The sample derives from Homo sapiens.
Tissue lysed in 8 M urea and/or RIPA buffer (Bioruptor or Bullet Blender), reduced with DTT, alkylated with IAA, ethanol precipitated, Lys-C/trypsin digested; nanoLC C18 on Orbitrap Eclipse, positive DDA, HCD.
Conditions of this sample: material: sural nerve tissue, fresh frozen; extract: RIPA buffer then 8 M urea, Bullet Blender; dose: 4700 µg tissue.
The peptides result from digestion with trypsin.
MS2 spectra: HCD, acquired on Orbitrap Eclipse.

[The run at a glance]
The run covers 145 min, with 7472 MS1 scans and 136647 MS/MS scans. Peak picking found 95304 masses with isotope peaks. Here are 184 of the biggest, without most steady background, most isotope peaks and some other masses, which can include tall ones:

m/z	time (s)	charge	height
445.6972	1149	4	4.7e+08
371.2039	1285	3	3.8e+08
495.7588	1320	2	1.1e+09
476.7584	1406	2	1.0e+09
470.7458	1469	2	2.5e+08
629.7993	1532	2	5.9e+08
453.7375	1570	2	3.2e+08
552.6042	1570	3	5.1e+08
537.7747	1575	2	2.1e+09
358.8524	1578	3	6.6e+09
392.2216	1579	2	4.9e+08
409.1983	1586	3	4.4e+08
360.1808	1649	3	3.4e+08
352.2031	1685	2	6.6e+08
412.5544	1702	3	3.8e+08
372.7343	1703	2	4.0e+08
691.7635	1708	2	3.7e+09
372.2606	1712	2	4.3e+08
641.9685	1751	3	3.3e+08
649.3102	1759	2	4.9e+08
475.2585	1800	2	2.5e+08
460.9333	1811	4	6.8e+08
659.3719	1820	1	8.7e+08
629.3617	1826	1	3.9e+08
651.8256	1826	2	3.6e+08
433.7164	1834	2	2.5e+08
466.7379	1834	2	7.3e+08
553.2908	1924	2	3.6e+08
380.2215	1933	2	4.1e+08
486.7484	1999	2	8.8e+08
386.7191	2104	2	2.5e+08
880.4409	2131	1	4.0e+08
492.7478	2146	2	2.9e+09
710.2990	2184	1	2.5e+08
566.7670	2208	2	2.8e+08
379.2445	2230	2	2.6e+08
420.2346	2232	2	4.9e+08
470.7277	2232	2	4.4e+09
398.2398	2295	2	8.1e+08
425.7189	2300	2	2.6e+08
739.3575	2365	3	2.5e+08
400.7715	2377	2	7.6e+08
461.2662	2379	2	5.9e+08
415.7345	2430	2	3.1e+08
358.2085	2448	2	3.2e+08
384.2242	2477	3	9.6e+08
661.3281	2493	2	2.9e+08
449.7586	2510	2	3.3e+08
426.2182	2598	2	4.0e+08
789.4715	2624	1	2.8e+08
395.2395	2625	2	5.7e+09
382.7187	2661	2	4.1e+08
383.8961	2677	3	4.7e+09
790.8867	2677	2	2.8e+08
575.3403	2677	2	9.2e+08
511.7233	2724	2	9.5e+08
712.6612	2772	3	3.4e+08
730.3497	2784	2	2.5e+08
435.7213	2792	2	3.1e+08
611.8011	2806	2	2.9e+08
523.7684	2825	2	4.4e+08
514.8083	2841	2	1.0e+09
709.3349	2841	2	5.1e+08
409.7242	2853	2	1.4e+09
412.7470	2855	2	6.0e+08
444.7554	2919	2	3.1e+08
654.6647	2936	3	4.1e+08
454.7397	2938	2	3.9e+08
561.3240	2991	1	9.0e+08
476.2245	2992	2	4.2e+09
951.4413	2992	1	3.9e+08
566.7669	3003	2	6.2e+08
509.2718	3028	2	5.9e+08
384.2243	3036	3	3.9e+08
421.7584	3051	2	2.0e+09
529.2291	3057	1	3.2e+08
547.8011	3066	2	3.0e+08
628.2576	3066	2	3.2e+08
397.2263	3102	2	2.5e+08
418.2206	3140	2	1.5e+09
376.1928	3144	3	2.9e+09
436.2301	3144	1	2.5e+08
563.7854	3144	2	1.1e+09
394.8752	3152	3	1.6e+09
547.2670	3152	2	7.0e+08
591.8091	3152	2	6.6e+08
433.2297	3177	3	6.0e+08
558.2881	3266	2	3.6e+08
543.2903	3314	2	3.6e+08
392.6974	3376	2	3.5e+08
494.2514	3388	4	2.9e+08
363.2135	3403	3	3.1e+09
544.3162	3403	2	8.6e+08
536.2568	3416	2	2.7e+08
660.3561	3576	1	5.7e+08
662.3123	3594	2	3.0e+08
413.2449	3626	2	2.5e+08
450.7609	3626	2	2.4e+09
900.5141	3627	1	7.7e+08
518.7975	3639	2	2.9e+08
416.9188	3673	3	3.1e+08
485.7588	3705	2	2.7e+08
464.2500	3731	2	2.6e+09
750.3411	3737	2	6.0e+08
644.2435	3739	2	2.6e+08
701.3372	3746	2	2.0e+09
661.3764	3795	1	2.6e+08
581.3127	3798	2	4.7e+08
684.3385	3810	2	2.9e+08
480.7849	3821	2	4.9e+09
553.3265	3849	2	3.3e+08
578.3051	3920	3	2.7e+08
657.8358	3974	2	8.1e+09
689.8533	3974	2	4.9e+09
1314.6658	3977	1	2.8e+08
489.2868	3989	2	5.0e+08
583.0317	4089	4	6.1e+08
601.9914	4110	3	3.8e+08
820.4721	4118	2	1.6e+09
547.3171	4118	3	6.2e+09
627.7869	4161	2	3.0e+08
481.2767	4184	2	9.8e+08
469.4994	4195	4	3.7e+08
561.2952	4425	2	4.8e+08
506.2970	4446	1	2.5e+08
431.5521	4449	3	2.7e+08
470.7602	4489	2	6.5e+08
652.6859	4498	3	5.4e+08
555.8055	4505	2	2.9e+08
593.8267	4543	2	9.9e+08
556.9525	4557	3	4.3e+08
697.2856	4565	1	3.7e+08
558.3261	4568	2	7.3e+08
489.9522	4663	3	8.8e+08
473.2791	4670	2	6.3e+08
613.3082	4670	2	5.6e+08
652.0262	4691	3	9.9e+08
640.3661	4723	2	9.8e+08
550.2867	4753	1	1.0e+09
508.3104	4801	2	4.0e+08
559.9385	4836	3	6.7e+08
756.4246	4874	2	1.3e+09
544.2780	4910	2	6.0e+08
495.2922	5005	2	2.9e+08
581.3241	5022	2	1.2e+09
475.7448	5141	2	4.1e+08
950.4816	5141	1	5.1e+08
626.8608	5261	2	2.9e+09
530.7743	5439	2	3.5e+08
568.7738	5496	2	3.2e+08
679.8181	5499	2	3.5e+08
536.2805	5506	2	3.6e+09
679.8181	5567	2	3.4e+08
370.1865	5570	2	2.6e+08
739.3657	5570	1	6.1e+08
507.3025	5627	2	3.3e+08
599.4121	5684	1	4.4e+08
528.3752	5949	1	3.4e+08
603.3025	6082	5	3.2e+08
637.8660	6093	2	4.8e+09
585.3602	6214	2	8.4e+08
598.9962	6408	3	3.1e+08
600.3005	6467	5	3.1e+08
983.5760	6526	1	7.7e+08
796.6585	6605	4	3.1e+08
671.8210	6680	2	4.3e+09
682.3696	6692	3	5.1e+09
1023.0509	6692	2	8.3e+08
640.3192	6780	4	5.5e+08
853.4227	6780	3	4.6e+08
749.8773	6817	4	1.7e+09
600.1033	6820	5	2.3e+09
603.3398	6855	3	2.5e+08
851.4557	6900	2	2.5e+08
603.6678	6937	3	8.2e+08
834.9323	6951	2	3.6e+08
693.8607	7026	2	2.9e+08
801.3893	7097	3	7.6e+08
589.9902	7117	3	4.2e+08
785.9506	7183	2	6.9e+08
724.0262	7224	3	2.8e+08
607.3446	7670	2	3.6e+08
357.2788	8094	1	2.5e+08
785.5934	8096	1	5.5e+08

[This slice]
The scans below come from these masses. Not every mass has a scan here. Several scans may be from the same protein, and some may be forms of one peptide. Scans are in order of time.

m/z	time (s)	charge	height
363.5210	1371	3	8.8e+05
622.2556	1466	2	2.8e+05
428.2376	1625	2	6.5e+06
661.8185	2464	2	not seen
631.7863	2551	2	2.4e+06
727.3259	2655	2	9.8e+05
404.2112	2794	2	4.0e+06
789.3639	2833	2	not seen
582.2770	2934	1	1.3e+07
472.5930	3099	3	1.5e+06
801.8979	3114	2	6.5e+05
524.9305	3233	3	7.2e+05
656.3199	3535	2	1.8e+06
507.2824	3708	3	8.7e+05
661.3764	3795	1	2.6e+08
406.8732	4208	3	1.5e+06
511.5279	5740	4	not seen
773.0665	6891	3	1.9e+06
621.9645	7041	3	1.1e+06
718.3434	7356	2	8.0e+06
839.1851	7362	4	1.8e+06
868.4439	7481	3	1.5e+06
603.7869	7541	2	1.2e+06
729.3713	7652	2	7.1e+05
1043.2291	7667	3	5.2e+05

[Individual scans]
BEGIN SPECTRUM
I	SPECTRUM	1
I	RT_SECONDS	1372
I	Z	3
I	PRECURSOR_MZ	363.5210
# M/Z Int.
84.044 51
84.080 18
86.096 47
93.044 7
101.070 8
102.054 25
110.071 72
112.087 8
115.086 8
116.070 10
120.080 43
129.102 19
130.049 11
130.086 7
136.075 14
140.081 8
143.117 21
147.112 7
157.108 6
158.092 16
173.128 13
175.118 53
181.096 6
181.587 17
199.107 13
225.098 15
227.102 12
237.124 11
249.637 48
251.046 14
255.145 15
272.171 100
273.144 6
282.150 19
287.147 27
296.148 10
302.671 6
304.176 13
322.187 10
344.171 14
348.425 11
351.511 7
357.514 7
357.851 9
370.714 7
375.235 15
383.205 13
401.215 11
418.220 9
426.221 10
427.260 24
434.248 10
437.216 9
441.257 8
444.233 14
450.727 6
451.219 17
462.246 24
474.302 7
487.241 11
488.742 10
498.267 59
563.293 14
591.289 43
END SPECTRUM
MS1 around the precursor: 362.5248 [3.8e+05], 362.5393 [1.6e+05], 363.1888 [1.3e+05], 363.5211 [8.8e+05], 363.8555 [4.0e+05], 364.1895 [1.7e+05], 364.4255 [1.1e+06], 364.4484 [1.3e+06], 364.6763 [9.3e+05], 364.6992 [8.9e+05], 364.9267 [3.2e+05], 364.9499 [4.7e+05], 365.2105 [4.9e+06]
Fragment assignments:
84.044  imm. E-18
102.054  imm. E
112.087  imm. R-17
120.080  imm. F
157.108  y1-18
158.092  y1-17
175.118  y1
199.107  int. EP-28
227.102  int. EP
249.637  y4(2+)
255.145  y2-17
272.171  y2
287.147  b2-17
296.148  b5(2+)
304.176  b2
344.171  b3-17
357.514  parent-18(3+)
357.851  parent-18(3+)+i
383.205  y3-18
401.215  y3
434.248  a4
444.233  b4-18
462.246  b4
498.267  y4
563.293  a5
591.289  b5
Candidate: FRGTEPEPR - near certain, 99%
From: 3-mercaptopyruvate sulfurtransferase (MPST, P25325)

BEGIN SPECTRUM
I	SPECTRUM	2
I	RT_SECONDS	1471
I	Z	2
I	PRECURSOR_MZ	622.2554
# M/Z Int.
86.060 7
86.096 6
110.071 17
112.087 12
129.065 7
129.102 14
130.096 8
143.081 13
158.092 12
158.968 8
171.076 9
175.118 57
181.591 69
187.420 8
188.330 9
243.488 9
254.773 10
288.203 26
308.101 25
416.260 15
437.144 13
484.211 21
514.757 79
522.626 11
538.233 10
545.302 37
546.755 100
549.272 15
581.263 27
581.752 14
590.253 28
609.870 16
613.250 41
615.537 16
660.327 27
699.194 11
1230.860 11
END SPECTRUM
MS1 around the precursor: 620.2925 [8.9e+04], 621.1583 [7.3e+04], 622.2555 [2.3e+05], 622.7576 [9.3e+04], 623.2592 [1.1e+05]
Fragment assignments:
86.096  imm. L/I
112.087  imm. R-17
158.092  y1-17
175.118  y1
288.203  y2
308.101  b2
416.260  y3
437.144  b3
514.757  y8-64(2+)
545.302  y4
546.755  y8(2+)
590.253  parent-64(2+)
613.250  parent-18(2+)
660.327  y5
Candidate: C[Trioxidation]REM[Oxidation]DEQIR - very likely, 90%
From: Isoform 2 of Tropomyosin alpha-3 chain (TPM3, P06753-2) (or a close relative)

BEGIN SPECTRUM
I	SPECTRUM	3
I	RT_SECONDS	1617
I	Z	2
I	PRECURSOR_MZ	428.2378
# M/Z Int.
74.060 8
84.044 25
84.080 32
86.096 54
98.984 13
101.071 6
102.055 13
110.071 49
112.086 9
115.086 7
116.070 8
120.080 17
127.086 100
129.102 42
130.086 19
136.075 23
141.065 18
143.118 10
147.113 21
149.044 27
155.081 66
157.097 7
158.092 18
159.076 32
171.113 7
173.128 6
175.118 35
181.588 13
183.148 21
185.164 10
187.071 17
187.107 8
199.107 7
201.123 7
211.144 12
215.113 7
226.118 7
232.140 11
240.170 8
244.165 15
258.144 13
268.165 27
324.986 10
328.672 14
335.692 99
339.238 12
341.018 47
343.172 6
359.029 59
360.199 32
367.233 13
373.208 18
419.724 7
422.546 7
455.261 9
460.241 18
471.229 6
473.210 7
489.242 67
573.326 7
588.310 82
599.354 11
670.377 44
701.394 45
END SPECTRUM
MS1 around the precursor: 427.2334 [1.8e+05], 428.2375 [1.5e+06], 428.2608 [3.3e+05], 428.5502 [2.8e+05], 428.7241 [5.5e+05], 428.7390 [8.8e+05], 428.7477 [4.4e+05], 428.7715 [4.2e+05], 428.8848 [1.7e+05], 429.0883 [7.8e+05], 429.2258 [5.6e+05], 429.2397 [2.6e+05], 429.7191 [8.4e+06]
Fragment assignments:
84.044  imm. E-18
86.096  imm. L/I
101.071  imm. Q
102.055  imm. E
112.086  imm. R-17
127.086  a2
155.081  b2
158.092  y1-17
175.118  y1
215.113  y2-17
232.140  y2
240.170  a3
268.165  b3
339.238  a4
343.172  y3-17
360.199  y3
367.233  b4
419.724  parent-17(2+)
471.229  y4-18
489.242  y4
588.310  y5
701.394  y6
Candidate: GPLVEQGR - near certain, 99%
From: Apolipoprotein E (APOE, P02649)

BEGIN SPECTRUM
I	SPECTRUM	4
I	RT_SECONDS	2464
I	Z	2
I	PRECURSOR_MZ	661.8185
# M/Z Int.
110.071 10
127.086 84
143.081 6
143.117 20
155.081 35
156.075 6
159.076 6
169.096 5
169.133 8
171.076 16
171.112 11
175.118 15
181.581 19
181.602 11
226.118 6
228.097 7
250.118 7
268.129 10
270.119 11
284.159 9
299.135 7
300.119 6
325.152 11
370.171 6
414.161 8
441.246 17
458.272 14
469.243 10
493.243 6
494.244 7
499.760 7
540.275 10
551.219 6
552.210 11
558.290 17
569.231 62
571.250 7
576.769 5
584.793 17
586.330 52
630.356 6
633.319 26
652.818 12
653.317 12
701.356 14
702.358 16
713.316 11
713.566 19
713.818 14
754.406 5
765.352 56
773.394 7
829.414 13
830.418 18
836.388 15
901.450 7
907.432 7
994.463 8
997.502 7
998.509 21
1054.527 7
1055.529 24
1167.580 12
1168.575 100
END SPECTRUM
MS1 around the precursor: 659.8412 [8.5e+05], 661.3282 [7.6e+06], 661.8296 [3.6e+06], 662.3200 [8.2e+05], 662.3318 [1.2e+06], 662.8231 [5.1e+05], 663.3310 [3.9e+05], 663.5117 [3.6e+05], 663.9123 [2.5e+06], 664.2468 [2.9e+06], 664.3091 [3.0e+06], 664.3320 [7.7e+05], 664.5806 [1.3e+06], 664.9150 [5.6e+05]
Fragment assignments:
110.071  imm. H
143.117  a2
156.075  y1
171.112  b2
270.119  y2
284.159  int. VPS
300.119  int. PSD
414.161  int. PSDN
469.243  b6-18
540.275  b7-18
551.219  y5-18
552.210  y5-17
558.290  b7
569.231  y5
576.769  y12(2+)
652.818  parent-18(2+)
653.317  parent-17(2+)
754.406  b9
765.352  y7
836.388  y8
907.432  y9
994.463  y10
1167.580  b13
Candidate: AVGTSAAPVPSDNH - near certain, 99%
From: Apolipoprotein E (APOE, P02649)

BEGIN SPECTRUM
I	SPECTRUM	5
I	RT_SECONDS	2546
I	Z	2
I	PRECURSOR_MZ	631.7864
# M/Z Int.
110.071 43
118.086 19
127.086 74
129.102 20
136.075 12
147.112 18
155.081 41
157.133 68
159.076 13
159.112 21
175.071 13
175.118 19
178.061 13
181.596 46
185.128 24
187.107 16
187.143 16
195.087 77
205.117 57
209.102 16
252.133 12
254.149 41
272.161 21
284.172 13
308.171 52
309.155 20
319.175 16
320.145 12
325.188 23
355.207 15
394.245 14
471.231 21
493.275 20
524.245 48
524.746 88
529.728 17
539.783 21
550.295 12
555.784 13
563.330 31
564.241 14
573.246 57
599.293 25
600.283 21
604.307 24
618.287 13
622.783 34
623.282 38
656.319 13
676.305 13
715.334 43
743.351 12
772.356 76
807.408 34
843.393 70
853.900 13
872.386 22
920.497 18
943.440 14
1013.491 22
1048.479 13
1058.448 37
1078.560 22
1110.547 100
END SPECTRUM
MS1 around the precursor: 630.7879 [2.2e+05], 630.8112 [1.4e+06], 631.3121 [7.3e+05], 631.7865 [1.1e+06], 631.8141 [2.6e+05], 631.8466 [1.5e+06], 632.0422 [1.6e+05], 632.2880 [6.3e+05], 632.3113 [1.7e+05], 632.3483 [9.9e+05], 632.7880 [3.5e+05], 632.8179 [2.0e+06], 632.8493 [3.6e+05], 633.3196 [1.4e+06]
Fragment assignments:
110.071  imm. H
118.086  y1
136.075  imm. Y
187.107  y2-18
195.087  b2
205.117  y2
308.171  b3
320.145  y3
471.231  b4
529.728  b10(2+)
564.241  b11-18(2+)
573.246  b11(2+)
599.293  b5
622.783  parent-18(2+)
623.282  parent-18(2+)+i
656.319  b6
743.351  b7
872.386  b8
1058.448  b10
Candidate: GHIYQGSEADSV - near certain, 99%
From: Complement C1q subcomponent subunit A (C1QA, P02745)

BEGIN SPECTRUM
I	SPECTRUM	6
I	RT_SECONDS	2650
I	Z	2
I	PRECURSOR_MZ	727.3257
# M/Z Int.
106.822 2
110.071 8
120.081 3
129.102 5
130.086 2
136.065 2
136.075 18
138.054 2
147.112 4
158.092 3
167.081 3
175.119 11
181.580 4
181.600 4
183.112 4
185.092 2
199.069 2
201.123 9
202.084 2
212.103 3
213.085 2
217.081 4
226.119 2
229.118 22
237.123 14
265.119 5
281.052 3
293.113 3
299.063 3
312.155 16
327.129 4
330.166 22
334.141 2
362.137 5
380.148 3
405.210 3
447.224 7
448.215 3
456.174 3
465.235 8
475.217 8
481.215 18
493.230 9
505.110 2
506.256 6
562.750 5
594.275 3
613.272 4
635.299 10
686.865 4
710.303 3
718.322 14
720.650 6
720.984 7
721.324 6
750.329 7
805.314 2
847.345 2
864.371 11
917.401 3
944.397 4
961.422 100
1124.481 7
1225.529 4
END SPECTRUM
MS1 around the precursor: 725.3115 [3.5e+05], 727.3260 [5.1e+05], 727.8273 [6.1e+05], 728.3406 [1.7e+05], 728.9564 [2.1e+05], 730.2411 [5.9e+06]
Fragment assignments:
136.075  imm. Y
158.092  y1-17
175.119  y1
199.069  int. DT-18
201.123  a2
212.103  int. PN
217.081  int. DT
229.118  b2
237.123  int. TY-28
265.119  int. TY
312.155  b3-18
327.129  int. PND
330.166  b3
362.137  int. DTY-18
380.148  int. DTY
405.210  y3
456.174  int. PNDE
465.235  a4
475.217  b4-18
481.215  y8(2+)
493.230  b4
506.256  y4
562.750  y9(2+)
613.272  y10(2+)
635.299  y5
718.322  parent-18(2+)
750.329  y6
847.345  y7-17
864.371  y7
944.397  y8-17
961.422  y8
1124.481  y9
1225.529  y10
Candidate: LDTYPNDETTER - near certain, 99%
From: Vesicular integral-membrane protein VIP36 (LMAN2, Q12907)

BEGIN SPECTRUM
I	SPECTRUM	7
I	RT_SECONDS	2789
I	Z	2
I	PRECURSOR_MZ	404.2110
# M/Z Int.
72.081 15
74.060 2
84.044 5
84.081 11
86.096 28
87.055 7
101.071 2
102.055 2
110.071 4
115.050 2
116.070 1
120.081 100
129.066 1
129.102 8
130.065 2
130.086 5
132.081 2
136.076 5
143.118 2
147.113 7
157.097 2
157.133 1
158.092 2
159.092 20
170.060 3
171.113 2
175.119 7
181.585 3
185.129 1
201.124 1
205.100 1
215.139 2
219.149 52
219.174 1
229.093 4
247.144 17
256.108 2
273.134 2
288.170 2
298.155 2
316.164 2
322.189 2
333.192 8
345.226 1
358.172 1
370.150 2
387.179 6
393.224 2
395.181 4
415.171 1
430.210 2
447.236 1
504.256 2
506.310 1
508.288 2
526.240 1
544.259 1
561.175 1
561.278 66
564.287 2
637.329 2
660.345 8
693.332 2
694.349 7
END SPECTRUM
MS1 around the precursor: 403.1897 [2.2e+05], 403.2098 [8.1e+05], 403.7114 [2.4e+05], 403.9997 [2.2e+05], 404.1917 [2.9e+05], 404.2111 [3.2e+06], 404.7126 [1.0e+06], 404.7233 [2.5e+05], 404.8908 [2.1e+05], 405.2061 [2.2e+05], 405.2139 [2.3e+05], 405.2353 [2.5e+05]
Fragment assignments:
72.081  imm. V
84.081  imm. K-17
87.055  imm. N
115.050  int. GG
120.081  imm. F
129.102  y1-18
130.086  y1-17
147.113  y1
157.097  int. VG
159.092  imm. W
219.149  a2
229.093  int. GGN
247.144  b2
316.164  y2-17
333.192  y2
415.171  int. GGNW
430.210  y3-17
447.236  y3
504.256  y4
561.278  y5
660.345  y6
Candidate: FVGGNWK - near certain, 99%
From: Triosephosphate isomerase (TPI1, P60174)

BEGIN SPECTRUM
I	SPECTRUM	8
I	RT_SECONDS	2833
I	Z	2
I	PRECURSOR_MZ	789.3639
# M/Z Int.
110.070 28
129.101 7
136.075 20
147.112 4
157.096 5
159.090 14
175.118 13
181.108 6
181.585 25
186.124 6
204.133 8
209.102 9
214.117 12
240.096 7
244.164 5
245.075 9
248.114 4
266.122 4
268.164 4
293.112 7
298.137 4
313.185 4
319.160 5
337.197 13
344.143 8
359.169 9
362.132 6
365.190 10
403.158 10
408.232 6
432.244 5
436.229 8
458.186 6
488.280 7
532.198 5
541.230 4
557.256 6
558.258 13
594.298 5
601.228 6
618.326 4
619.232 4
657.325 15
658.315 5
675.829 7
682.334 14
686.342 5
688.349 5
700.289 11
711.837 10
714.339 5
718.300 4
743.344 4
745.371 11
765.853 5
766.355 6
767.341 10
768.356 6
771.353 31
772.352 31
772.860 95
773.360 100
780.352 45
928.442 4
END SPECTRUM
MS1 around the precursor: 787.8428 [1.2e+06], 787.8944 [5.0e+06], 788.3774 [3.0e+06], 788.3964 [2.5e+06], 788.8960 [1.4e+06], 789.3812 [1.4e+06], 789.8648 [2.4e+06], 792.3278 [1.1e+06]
Fragment assignments:
175.118  y1
436.229  y3
541.230  b5-17
558.258  b5
594.298  y5
657.325  b6
772.352  b7
780.352  parent-18(2+)
Candidate: SP[Oxidation]KDNVDDPTGNFR - long shot, 25%
From: Vesicular integral-membrane protein VIP36 (LMAN2, Q12907), if the peptide is right

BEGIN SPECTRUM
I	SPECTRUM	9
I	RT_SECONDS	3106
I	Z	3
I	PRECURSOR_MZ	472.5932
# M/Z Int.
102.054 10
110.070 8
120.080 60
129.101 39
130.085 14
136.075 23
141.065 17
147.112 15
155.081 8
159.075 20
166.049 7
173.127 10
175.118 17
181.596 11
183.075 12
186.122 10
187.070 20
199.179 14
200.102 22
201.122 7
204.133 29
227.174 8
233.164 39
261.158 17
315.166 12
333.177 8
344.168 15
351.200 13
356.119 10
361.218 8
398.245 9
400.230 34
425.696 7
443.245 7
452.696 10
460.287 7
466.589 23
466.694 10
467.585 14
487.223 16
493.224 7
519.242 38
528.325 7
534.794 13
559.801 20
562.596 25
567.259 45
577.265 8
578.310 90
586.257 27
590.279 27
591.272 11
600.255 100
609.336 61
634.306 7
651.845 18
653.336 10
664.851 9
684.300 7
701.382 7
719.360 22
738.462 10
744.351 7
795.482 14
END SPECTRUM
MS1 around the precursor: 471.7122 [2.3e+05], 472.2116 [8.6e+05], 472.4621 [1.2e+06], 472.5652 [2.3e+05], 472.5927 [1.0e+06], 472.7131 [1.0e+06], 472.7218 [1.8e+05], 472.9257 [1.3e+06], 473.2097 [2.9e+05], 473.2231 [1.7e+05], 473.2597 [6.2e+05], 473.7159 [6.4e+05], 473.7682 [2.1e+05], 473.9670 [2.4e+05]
Fragment assignments:
102.054  imm. E
120.080  imm. F
175.118  y1
233.164  a2
261.158  b2
361.218  y7-17(2+)
398.245  y8(2+)
400.230  y4
466.589  parent-18(3+)
528.325  y5
534.794  y11(2+)
578.310  y12(2+)
651.845  y13(2+)
738.462  y7
795.482  y8
Candidate: LFSGSEGPLKPGAR - near certain, 99%
From: Collagen alpha-1(XVIII) chain (COL18A1, P39060)

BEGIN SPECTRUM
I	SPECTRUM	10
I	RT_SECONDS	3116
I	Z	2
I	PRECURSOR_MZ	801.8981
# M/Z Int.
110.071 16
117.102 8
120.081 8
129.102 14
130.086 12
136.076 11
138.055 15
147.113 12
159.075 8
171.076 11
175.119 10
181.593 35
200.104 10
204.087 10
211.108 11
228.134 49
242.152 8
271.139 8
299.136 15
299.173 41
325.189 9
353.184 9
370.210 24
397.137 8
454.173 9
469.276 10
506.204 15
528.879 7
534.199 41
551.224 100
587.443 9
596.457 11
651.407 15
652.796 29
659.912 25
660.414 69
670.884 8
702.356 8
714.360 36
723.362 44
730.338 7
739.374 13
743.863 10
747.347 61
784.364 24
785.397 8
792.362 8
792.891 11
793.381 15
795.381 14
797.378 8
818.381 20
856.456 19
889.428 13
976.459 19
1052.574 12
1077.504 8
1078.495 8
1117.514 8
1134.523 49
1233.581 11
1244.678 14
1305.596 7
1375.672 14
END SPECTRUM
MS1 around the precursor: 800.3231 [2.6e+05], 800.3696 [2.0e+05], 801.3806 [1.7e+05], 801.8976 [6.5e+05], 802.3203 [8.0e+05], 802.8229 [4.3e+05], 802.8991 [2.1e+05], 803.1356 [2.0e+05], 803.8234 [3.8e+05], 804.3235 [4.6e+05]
Fragment assignments:
110.071  imm. H
159.075  int. GT
200.104  int. QA
211.108  b2-17
228.134  b2
242.152  int. AAV
271.139  int. QAA
299.173  b3
353.184  b4-17
370.210  b4
454.173  y4
469.276  b5
534.199  y5-17
551.224  y5
743.863  y16-17(2+)
747.347  y7
792.891  parent-18(2+)
793.381  parent-17(2+)
818.381  y8
856.456  b10
889.428  y9
976.459  y10
1052.574  b12
1077.504  y11
1134.523  y12
1233.581  y13
1375.672  y15
Candidate: VQAAVGTSAAPVPSD[Dehydrated]NH - likely, 65%; alternatively VQAAVGTSAAPVPS[Dehydrated]DNH - long shot, 25%
From: Apolipoprotein E (APOE, P02649)

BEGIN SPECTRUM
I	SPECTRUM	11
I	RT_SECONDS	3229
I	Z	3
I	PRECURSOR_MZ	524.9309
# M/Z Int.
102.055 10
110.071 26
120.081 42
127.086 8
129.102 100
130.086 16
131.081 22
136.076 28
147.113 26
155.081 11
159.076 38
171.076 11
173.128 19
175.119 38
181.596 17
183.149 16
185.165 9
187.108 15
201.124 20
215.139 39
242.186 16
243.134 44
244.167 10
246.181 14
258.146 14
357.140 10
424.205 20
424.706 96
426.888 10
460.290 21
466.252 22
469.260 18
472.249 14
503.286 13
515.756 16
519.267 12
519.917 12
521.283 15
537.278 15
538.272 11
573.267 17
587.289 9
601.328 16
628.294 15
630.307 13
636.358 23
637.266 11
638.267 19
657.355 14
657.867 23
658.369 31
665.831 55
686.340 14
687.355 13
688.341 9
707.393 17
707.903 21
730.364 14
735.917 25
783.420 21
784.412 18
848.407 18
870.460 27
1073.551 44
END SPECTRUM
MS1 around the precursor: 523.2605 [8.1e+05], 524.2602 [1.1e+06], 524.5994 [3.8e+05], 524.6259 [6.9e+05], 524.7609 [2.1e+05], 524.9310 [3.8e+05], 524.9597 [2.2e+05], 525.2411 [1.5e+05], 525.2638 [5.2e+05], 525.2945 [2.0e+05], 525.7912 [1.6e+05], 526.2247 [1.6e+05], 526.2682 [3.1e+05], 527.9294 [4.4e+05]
Fragment assignments:
102.055  imm. E
110.071  imm. H
120.081  imm. F
175.119  y1
215.139  a2
243.134  b2
466.252  y4
630.307  y12(2+)
636.358  y6
665.831  y13(2+)
783.420  y7
870.460  y8
Candidate: LEASSSQSFGLGPHR - near certain, 99%
From: Probable carboxypeptidase X1 (CPXM1, Q96SM3)

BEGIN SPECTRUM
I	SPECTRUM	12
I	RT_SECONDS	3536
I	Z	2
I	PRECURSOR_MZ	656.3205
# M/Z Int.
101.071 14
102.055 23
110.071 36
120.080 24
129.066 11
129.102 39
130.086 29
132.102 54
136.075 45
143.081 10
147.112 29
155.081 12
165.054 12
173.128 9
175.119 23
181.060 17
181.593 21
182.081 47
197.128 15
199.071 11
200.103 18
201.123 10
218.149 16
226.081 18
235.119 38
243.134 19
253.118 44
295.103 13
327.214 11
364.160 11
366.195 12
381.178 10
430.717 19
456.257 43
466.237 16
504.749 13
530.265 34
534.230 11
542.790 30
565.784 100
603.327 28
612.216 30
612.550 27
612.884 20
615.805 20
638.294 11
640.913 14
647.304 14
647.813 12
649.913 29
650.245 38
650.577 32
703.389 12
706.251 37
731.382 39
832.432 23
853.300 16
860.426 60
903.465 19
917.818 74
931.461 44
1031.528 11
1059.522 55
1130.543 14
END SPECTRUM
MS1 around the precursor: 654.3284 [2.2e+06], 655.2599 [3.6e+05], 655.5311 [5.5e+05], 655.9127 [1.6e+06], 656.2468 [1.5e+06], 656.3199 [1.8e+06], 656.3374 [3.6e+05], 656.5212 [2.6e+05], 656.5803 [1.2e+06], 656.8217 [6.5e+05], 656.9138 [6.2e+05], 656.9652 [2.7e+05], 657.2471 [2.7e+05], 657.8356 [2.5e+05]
Fragment assignments:
101.071  imm. Q
102.055  imm. E
120.080  imm. F
136.075  imm. Y
182.081  y1
200.103  int. AQ
253.118  y2
327.214  b3
366.195  b6(2+)
381.178  y3
430.717  b7(2+)
456.257  b4
466.237  b8(2+)
530.265  b9(2+)
565.784  b10(2+)
603.327  b5
647.813  parent-17(2+)
703.389  a6
731.382  b6
832.432  a7
860.426  b7
903.465  a8
931.461  b8
1031.528  a9
1059.522  b9
Candidate: RAVEFQEAQAY - near certain, 99%
From: Ras-related protein Rab-5C (RAB5C, P51148)

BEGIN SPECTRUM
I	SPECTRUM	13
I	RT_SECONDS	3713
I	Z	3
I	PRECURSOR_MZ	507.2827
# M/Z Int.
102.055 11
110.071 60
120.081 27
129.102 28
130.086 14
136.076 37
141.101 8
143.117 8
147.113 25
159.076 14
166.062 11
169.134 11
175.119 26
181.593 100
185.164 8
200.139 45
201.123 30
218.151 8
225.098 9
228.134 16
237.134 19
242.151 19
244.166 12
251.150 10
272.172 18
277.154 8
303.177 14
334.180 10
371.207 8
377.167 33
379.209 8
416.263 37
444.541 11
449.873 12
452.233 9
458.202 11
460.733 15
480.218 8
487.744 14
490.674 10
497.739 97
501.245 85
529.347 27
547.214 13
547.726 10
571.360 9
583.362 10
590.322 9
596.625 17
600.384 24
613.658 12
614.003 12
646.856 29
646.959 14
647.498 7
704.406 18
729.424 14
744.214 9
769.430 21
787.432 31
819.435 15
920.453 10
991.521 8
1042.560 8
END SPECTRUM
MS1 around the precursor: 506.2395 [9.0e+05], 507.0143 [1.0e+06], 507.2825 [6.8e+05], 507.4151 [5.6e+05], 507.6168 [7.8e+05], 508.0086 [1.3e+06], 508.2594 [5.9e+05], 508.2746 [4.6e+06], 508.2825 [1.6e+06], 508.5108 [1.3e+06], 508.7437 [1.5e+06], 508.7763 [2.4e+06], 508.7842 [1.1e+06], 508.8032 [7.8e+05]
Fragment assignments:
102.055  imm. E
110.071  imm. H
175.119  y1
200.139  a2
228.134  b2
303.177  y2
379.209  int. LHQ
416.263  y3
460.733  b8(2+)
487.744  b9-17(2+)
529.347  y4
583.362  y5-17
590.322  y10(2+)
600.384  y5
646.856  y11(2+)
729.424  y6
920.453  b8
1042.560  y9
Candidate: NILHQGQEAILQR - near certain, 99%
From: m7GpppX diphosphatase (DCPS, Q96C86)

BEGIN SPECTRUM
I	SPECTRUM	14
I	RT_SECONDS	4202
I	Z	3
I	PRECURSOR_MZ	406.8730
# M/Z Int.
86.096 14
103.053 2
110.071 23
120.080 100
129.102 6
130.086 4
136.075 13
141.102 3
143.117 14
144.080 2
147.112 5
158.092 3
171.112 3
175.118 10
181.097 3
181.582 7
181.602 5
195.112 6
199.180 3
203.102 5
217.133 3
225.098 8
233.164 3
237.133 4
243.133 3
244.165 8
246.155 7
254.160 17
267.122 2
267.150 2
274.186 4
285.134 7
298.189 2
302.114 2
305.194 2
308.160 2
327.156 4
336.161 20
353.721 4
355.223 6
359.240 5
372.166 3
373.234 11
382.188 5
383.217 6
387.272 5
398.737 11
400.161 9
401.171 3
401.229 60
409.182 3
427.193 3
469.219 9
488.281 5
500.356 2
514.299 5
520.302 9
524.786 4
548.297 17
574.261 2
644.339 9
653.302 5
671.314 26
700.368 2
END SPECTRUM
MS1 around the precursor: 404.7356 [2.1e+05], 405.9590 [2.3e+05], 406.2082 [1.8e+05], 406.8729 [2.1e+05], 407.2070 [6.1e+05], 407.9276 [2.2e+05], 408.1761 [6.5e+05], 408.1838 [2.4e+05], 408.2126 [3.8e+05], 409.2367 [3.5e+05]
Fragment assignments:
110.071  imm. H
120.080  imm. F
203.102  y2
225.098  int. HS
237.133  b2-17
254.160  b2
285.134  int. FH
327.156  y6-18(2+)
336.161  y6(2+)
372.166  int. FHS
373.234  a3
382.188  int. PFH
383.217  b3-18
401.229  b3
409.182  y4-18
427.193  y4
469.219  int. PFHS
520.302  a4
548.297  b4
574.261  y5
653.302  y6-18
671.314  y6
Candidate: RPFFPFHSPS - near certain, 99%
From: Alpha-crystallin B chain (CRYAB, P02511)

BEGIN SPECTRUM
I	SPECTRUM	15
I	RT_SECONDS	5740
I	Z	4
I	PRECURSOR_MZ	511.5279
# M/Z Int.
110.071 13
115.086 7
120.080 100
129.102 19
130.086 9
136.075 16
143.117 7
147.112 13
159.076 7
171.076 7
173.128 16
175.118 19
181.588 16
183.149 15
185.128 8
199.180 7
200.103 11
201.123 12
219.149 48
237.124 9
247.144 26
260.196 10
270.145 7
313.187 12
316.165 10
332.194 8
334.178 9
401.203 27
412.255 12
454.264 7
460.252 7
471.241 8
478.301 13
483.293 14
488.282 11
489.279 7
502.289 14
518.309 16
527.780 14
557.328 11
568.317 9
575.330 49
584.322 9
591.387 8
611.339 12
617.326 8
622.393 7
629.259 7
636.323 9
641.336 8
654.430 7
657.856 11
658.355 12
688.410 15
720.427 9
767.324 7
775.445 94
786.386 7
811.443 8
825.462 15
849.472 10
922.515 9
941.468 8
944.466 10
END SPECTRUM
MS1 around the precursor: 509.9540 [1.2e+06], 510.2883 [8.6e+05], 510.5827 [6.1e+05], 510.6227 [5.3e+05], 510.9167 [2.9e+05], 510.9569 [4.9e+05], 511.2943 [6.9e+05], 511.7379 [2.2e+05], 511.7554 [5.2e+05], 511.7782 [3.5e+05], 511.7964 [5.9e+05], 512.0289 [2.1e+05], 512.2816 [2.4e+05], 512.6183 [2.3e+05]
Fragment assignments:
110.071  imm. H
120.080  imm. F
129.102  y1-18
130.086  y1-17
147.112  y1
260.196  y2
454.264  b4
471.241  y9(2+)
527.780  y10(2+)
584.322  y11(2+)
657.856  y12(2+)
658.355  y12(2+)+i
941.468  y9
Candidate: KVPEFQFLIGDEAATHLK - very likely, 90%
From: Mannose-6-phosphate isomerase (MPI, P34949)
Probably co-isolated: VFSIGPVFR (2+, m/z 511.29): y1 175.118, b2 247.144, b3 334.178, y4 518.309, y5 575.330, y6 688.410, y7 775.445, y8 922.515

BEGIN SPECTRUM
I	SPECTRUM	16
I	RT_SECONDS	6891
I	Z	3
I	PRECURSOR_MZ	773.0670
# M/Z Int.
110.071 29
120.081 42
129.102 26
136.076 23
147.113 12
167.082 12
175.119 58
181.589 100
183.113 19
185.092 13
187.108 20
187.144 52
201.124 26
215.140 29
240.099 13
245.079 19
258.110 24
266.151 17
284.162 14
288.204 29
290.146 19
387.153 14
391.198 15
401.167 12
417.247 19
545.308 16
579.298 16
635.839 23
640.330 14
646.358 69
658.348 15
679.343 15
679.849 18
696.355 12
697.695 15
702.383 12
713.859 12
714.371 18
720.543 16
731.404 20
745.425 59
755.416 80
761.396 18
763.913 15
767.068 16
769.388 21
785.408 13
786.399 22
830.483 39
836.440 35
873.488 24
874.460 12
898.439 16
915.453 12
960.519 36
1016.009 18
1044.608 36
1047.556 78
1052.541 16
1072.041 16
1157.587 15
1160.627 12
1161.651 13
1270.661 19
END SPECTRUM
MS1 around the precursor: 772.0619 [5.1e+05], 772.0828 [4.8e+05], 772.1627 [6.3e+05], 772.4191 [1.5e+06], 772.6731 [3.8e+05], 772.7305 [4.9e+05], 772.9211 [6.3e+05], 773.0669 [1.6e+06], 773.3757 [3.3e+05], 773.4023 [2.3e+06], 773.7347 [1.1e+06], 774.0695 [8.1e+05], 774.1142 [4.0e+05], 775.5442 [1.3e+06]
Fragment assignments:
175.119  y1
187.144  a2
215.140  b2
284.162  b3-18
288.204  y2
387.153  int. QEE
417.247  y3
545.308  y4
640.330  b6-18
646.358  y5
658.348  b6
745.425  y6
767.068  parent-18(3+)
769.388  b7-17
786.399  b7
873.488  y7
915.453  b8
960.519  y8
1047.556  y9
1157.587  b10
1160.627  y10
1270.661  b11
Candidate: TLSEQVQEELLSSQVTQELR - near certain, 99%
From: Apolipoprotein E (APOE, P02649)

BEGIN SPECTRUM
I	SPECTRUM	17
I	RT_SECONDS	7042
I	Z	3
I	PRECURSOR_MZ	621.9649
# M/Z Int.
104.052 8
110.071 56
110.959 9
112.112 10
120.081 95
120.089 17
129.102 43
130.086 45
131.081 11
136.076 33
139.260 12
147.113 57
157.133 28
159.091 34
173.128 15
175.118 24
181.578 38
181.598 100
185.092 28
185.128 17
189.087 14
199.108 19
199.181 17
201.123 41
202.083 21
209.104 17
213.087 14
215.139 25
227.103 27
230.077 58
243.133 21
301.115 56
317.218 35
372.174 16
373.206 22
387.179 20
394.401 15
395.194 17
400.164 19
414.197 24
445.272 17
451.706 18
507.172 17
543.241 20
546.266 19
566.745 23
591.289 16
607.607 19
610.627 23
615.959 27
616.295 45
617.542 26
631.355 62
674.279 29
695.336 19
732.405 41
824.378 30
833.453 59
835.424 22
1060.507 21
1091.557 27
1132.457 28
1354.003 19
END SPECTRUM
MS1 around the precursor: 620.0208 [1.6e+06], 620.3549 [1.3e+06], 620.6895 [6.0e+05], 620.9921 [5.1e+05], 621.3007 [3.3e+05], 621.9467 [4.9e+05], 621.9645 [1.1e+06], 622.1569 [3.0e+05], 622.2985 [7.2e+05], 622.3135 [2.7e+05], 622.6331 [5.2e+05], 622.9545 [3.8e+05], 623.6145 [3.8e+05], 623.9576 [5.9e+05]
Fragment assignments:
104.052  imm. M
129.102  y1-18
130.086  y1-17
147.113  y1
159.091  imm. W
202.083  a2
230.077  b2
301.115  b3
317.218  y3
414.197  b4
445.272  y4
543.241  b5
546.266  y9(2+)
615.959  parent-18(3+)
616.295  parent-17(3+)
631.355  y5
674.279  b6
732.405  y6
833.453  y7
Candidate: NDALEMVEETTWQGLK - near certain, 99%
From: Very long-chain specific acyl-CoA dehydrogenase, mitochondrial (ACADVL, P49748)

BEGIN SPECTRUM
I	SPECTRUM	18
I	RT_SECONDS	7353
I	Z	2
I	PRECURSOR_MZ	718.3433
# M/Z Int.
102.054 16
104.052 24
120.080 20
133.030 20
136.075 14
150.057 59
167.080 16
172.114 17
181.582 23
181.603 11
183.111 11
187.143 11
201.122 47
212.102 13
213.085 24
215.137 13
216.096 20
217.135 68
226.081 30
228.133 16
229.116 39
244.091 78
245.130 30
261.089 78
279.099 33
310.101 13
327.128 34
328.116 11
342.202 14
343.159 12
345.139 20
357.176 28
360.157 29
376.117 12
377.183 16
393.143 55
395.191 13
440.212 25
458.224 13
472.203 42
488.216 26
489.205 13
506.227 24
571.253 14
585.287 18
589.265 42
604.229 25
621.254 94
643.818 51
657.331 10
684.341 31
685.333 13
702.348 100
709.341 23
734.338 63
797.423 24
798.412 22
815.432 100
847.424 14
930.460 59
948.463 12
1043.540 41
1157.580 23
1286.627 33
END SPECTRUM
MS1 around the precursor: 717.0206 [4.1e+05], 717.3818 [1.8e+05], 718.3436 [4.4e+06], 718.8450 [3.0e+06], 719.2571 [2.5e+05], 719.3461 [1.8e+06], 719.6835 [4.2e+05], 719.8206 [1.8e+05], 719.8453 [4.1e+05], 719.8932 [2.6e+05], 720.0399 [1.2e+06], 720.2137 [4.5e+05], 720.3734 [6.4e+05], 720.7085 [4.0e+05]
Fragment assignments:
102.054  imm. E
104.052  imm. M
150.057  y1
187.143  int. TL-28
201.122  int. LD-28
215.137  int. TL
216.096  int. DQ-28
217.135  a2
228.133  int. LN
229.116  int. LD
244.091  int. DQ
245.130  b2
261.089  y2-18
279.099  y2
327.128  int. DQT-18
342.202  int. LLD
343.159  int. DLN
345.139  int. DQT
357.176  int. LDQ
360.157  b3
376.117  y3-17
393.143  y3
458.224  int. LDQT
472.203  int. DLNE
488.216  b4
489.205  y4-17
506.227  y4
571.253  b5-18
589.265  b5
604.229  y5-17
621.254  y5
684.341  b6-18
702.348  b6
709.341  parent-18(2+)
734.338  y6
797.423  b7-18
798.412  b7-17
815.432  b7
847.424  y7
930.460  b8
948.463  y8
1043.540  b9
1157.580  b10
1286.627  b11
Candidate: MLDQTLLDLNEM - near certain, 99%
From: Isoform 2 of Tropomyosin alpha-3 chain (TPM3, P06753-2)

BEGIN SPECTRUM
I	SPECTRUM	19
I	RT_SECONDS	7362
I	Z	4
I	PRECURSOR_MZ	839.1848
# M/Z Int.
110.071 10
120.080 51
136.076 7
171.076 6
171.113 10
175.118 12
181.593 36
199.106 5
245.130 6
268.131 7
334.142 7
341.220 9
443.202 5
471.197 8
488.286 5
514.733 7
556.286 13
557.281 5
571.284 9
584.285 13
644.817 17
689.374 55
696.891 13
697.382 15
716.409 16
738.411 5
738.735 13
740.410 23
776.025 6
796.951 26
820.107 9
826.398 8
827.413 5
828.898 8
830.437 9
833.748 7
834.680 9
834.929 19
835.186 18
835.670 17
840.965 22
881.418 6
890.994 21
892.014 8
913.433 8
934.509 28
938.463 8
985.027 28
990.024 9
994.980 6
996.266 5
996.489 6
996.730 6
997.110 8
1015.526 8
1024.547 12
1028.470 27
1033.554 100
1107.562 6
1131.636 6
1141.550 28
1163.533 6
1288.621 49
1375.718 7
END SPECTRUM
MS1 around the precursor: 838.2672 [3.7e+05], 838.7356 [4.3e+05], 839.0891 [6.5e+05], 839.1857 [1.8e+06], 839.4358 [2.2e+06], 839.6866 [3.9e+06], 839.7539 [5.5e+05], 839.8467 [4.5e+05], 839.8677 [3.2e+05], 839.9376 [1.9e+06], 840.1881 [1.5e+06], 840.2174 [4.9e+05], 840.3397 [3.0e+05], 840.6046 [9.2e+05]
Fragment assignments:
110.071  imm. H
120.080  imm. F
136.076  imm. Y
171.113  int. PT-28
175.118  y1
199.106  int. PT
245.130  int. FP
334.142  b3
443.202  a4
471.197  b4
514.733  b9(2+)
556.286  a5
571.284  b10(2+)
584.285  b5
644.817  b11(2+)
689.374  y18(3+)
696.891  y11(2+)
716.409  y6
738.411  y19(3+)
740.410  y12(2+)
796.951  y13(2+)
826.398  b7
828.898  b15-18(2+)
834.680  parent-18(4+)
834.929  parent-17(4+)
835.186  parent-17(4+)+i
881.418  b16(2+)
890.994  y15(2+)
913.433  b8
934.509  y16(2+)
985.027  y17(2+)
1024.547  y18-18(2+)
1028.470  b9
1033.554  y18(2+)
1131.636  y9-17
1141.550  b10
1288.621  b11
Candidate: FGEHLLESDLFPTSTSLSPFYLRPPSFLR - near certain, 99%
From: Alpha-crystallin B chain (CRYAB, P02511)

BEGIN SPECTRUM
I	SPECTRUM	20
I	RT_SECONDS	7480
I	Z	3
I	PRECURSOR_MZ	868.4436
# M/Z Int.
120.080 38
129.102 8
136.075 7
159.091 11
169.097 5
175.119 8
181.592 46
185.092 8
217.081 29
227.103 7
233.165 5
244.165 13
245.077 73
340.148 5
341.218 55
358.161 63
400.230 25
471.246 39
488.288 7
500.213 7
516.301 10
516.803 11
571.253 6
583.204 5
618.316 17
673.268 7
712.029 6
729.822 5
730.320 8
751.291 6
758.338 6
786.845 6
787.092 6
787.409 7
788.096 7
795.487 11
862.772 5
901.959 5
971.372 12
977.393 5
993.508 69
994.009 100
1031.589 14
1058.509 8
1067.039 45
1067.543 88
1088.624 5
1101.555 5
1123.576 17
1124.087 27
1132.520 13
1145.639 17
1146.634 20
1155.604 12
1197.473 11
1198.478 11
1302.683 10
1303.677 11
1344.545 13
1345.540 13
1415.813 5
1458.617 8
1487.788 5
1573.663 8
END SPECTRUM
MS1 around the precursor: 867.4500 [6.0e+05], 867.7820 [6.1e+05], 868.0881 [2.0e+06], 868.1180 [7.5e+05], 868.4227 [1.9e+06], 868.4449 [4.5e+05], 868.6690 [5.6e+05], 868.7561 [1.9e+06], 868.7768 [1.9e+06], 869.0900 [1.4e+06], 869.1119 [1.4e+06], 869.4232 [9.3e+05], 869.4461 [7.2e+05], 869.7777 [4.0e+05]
Against scan 9, the neutral mass is about 1187.55 Da heavier. The peaks in common include scan 9's y1, y4 and y8.
Fragment assignments:
120.080  imm. F
159.091  imm. W
175.119  y1
185.092  int. PS
217.081  a2
245.077  b2
340.148  b3-18
358.161  b3
400.230  y4
471.246  b4
500.213  int. PSWE
571.253  int. PSWEA
618.316  b5
787.092  y22(3+)
795.487  y8
862.772  parent-17(3+)
993.508  y19(2+)
994.009  y19(2+)+i
1067.039  y20(2+)
1067.543  y20(2+)+i
1123.576  y21(2+)
1124.087  y21(2+)+i
1155.604  y12
1302.683  y13
1303.677  y13+i
Candidate: DELLFPSWEALFSGSEGPLKPGAR - very likely, 90%
From: Collagen alpha-1(XVIII) chain (COL18A1, P39060)

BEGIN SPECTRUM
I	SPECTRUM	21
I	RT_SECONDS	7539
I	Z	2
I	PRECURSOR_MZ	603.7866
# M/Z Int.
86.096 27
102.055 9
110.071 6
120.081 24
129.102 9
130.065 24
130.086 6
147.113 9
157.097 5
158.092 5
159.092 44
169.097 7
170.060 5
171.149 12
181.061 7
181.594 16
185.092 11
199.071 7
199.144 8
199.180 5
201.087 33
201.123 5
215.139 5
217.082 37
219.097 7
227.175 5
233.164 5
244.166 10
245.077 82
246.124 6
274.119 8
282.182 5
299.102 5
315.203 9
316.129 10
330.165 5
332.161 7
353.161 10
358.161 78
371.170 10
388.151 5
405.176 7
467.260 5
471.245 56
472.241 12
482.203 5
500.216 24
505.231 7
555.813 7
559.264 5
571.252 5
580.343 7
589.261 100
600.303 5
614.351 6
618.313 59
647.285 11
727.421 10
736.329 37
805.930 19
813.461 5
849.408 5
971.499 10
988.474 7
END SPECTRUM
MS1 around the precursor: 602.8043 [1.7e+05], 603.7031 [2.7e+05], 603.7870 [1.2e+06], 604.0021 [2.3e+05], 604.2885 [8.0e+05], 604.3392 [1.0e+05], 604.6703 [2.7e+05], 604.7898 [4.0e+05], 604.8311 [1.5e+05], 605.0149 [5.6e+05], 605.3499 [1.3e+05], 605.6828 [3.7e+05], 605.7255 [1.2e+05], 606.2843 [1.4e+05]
Compared with scan 20, this peptide measures about 1396.75 Da lighter. Shared peaks include that scan's b2, b3, b4 and b5.
Fragment assignments:
86.096  imm. L/I
102.055  imm. E
120.081  imm. F
157.097  int. PS-28
159.092  imm. W
185.092  int. PS
199.180  int. LL-28
201.087  y2-18
217.082  a2
219.097  y2
227.175  int. LL
245.077  b2
246.124  int. SW-28
274.119  int. SW
316.129  int. WE
330.165  a3
332.161  int. FPS
353.161  int. PSW-18
358.161  b3
371.170  int. PSW
405.176  y3
471.245  b4
500.216  int. PSWE
571.252  y5-18
589.261  y5
600.303  b5-18
618.313  b5
736.329  y6
849.408  y7
988.474  b8
Candidate: DELLFPSWEA - near certain, 99%
From: Collagen alpha-1(XVIII) chain (COL18A1, P39060)

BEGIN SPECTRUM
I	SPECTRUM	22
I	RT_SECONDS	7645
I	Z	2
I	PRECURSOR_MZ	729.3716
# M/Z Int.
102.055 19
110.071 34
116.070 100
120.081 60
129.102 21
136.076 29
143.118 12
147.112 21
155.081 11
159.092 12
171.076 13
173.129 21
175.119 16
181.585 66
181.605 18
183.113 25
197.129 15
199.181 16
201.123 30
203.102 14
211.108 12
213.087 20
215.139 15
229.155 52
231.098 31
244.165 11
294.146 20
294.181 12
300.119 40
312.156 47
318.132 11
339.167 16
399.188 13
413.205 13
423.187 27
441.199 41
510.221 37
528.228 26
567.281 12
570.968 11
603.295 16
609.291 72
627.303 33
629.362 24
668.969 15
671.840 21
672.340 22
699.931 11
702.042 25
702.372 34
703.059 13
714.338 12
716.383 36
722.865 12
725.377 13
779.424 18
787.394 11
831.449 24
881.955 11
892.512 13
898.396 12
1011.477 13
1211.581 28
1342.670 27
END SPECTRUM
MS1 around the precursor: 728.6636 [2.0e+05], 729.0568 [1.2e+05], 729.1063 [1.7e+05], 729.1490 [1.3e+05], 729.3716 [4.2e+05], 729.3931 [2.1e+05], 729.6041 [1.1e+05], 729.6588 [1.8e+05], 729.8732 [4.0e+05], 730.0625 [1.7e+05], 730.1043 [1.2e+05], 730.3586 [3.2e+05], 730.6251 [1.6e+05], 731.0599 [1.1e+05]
Fragment assignments:
102.055  imm. E
116.070  y1
183.113  a2
211.108  b2
229.155  y2
294.146  b3-18
300.119  int. TES-18
312.156  b3
318.132  int. TES
413.205  a4
423.187  b4-18
441.199  b4
510.221  b5-18
528.228  b5
609.291  b6-18
627.303  b6
714.338  b7
831.449  y8
1011.477  b10-18
1211.581  b12-18
1342.670  b13
Candidate: [Gln->pyro-Glu]-QVTESVSDSITVLP - near certain, 99%
From: Protein CutA (CUTA, O60888)

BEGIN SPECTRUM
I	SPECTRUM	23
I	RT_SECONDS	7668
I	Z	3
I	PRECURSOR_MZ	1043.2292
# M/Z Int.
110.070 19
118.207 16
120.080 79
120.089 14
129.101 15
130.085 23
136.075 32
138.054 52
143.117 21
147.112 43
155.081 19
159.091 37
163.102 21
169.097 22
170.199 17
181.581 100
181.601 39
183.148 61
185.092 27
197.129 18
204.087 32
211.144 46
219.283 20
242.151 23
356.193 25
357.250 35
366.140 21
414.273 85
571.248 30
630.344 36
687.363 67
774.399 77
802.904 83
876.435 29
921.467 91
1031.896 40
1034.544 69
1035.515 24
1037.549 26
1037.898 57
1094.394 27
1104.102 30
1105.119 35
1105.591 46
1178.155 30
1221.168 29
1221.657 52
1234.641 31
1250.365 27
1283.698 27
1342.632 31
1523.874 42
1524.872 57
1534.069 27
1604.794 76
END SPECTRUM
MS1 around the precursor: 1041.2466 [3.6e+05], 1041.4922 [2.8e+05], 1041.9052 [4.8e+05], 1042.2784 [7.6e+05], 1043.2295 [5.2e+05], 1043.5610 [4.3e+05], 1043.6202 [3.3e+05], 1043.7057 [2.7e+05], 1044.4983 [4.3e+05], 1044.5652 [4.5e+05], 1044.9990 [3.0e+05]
Fragment assignments:
120.080  imm. F
129.101  y1-18
130.085  y1-17
147.112  y1
155.081  int. GP
159.091  imm. W
183.148  int. PI-28
185.092  int. PS
197.129  int. VP
211.144  int. PI
242.151  b3
357.250  y3
414.273  y4
571.248  int. PSWEA
630.344  y6
687.363  y7
774.399  y8
802.904  y15(2+)
876.435  y16(2+)
921.467  y9
1034.544  y10
1037.549  parent-17(3+)
1104.102  b20(2+)
1105.591  y11
1221.168  b22(2+)
1234.641  y12
1523.874  b14
1524.872  b14+i
1604.794  y15
Candidate: AAVPIVNLKDELLFPSWEALFSGSEGPLK - very likely, 90%
From: Collagen alpha-1(XVIII) chain (COL18A1, P39060)

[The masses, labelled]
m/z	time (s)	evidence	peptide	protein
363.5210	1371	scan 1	FRGTEPEPR	MPST
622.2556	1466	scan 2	C[Trioxidation]REM[Oxidation]DEQIR	TPM3 (or a close relative)
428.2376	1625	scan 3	GPLVEQGR	APOE
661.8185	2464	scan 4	AVGTSAAPVPSDNH	APOE
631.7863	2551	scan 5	GHIYQGSEADSV	C1QA
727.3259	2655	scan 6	LDTYPNDETTER	LMAN2
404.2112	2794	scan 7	FVGGNWK	TPI1
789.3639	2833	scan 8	SP[Oxidation]KDNVDDPTGNFR (only a guess)	LMAN2, if the peptide is right
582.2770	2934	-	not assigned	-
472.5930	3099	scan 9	LFSGSEGPLKPGAR	COL18A1
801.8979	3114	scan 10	VQAAVGTSAAPVPSD[Dehydrated]NH (site uncertain)	APOE
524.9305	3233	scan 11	LEASSSQSFGLGPHR	CPXM1
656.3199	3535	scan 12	RAVEFQEAQAY	RAB5C
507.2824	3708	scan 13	NILHQGQEAILQR	DCPS
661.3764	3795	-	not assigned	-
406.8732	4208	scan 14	RPFFPFHSPS	CRYAB
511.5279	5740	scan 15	KVPEFQFLIGDEAATHLK	MPI
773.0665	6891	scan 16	TLSEQVQEELLSSQVTQELR	APOE
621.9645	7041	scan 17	NDALEMVEETTWQGLK	ACADVL
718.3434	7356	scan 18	MLDQTLLDLNEM	TPM3
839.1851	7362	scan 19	FGEHLLESDLFPTSTSLSPFYLRPPSFLR	CRYAB
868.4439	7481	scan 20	DELLFPSWEALFSGSEGPLKPGAR	COL18A1
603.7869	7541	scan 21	DELLFPSWEA	COL18A1
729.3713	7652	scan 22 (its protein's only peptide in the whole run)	[Gln->pyro-Glu]-QVTESVSDSITVLP	CUTA (rests on one peptide)
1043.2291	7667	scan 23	AAVPIVNLKDELLFPSWEALFSGSEGPLK	COL18A1

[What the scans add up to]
- Scans 2 and 18: 2 peptides of Isoform 2 of Tropomyosin alpha-3 chain (TPM3, P06753-2). These scans cover residues 154-162 and 237-248 of its 248 residues. 1 of the peptides could also come from a close relative.
- Scans 3, 4, 10 and 16: 4 peptides of Apolipoprotein E (APOE, P02649). These scans cover residues 60-79, 200-207 and 301-317 of its 317 residues.
- Scans 9, 20, 21 and 23: 4 peptides of Collagen alpha-1(XVIII) chain (COL18A1, P39060). These scans cover residues 1638-1670 of its 1754 residues.
- Scans 14 and 19: 2 peptides of Alpha-crystallin B chain (CRYAB, P02511). These scans cover residues 12-21 and 28-56 of its 175 residues.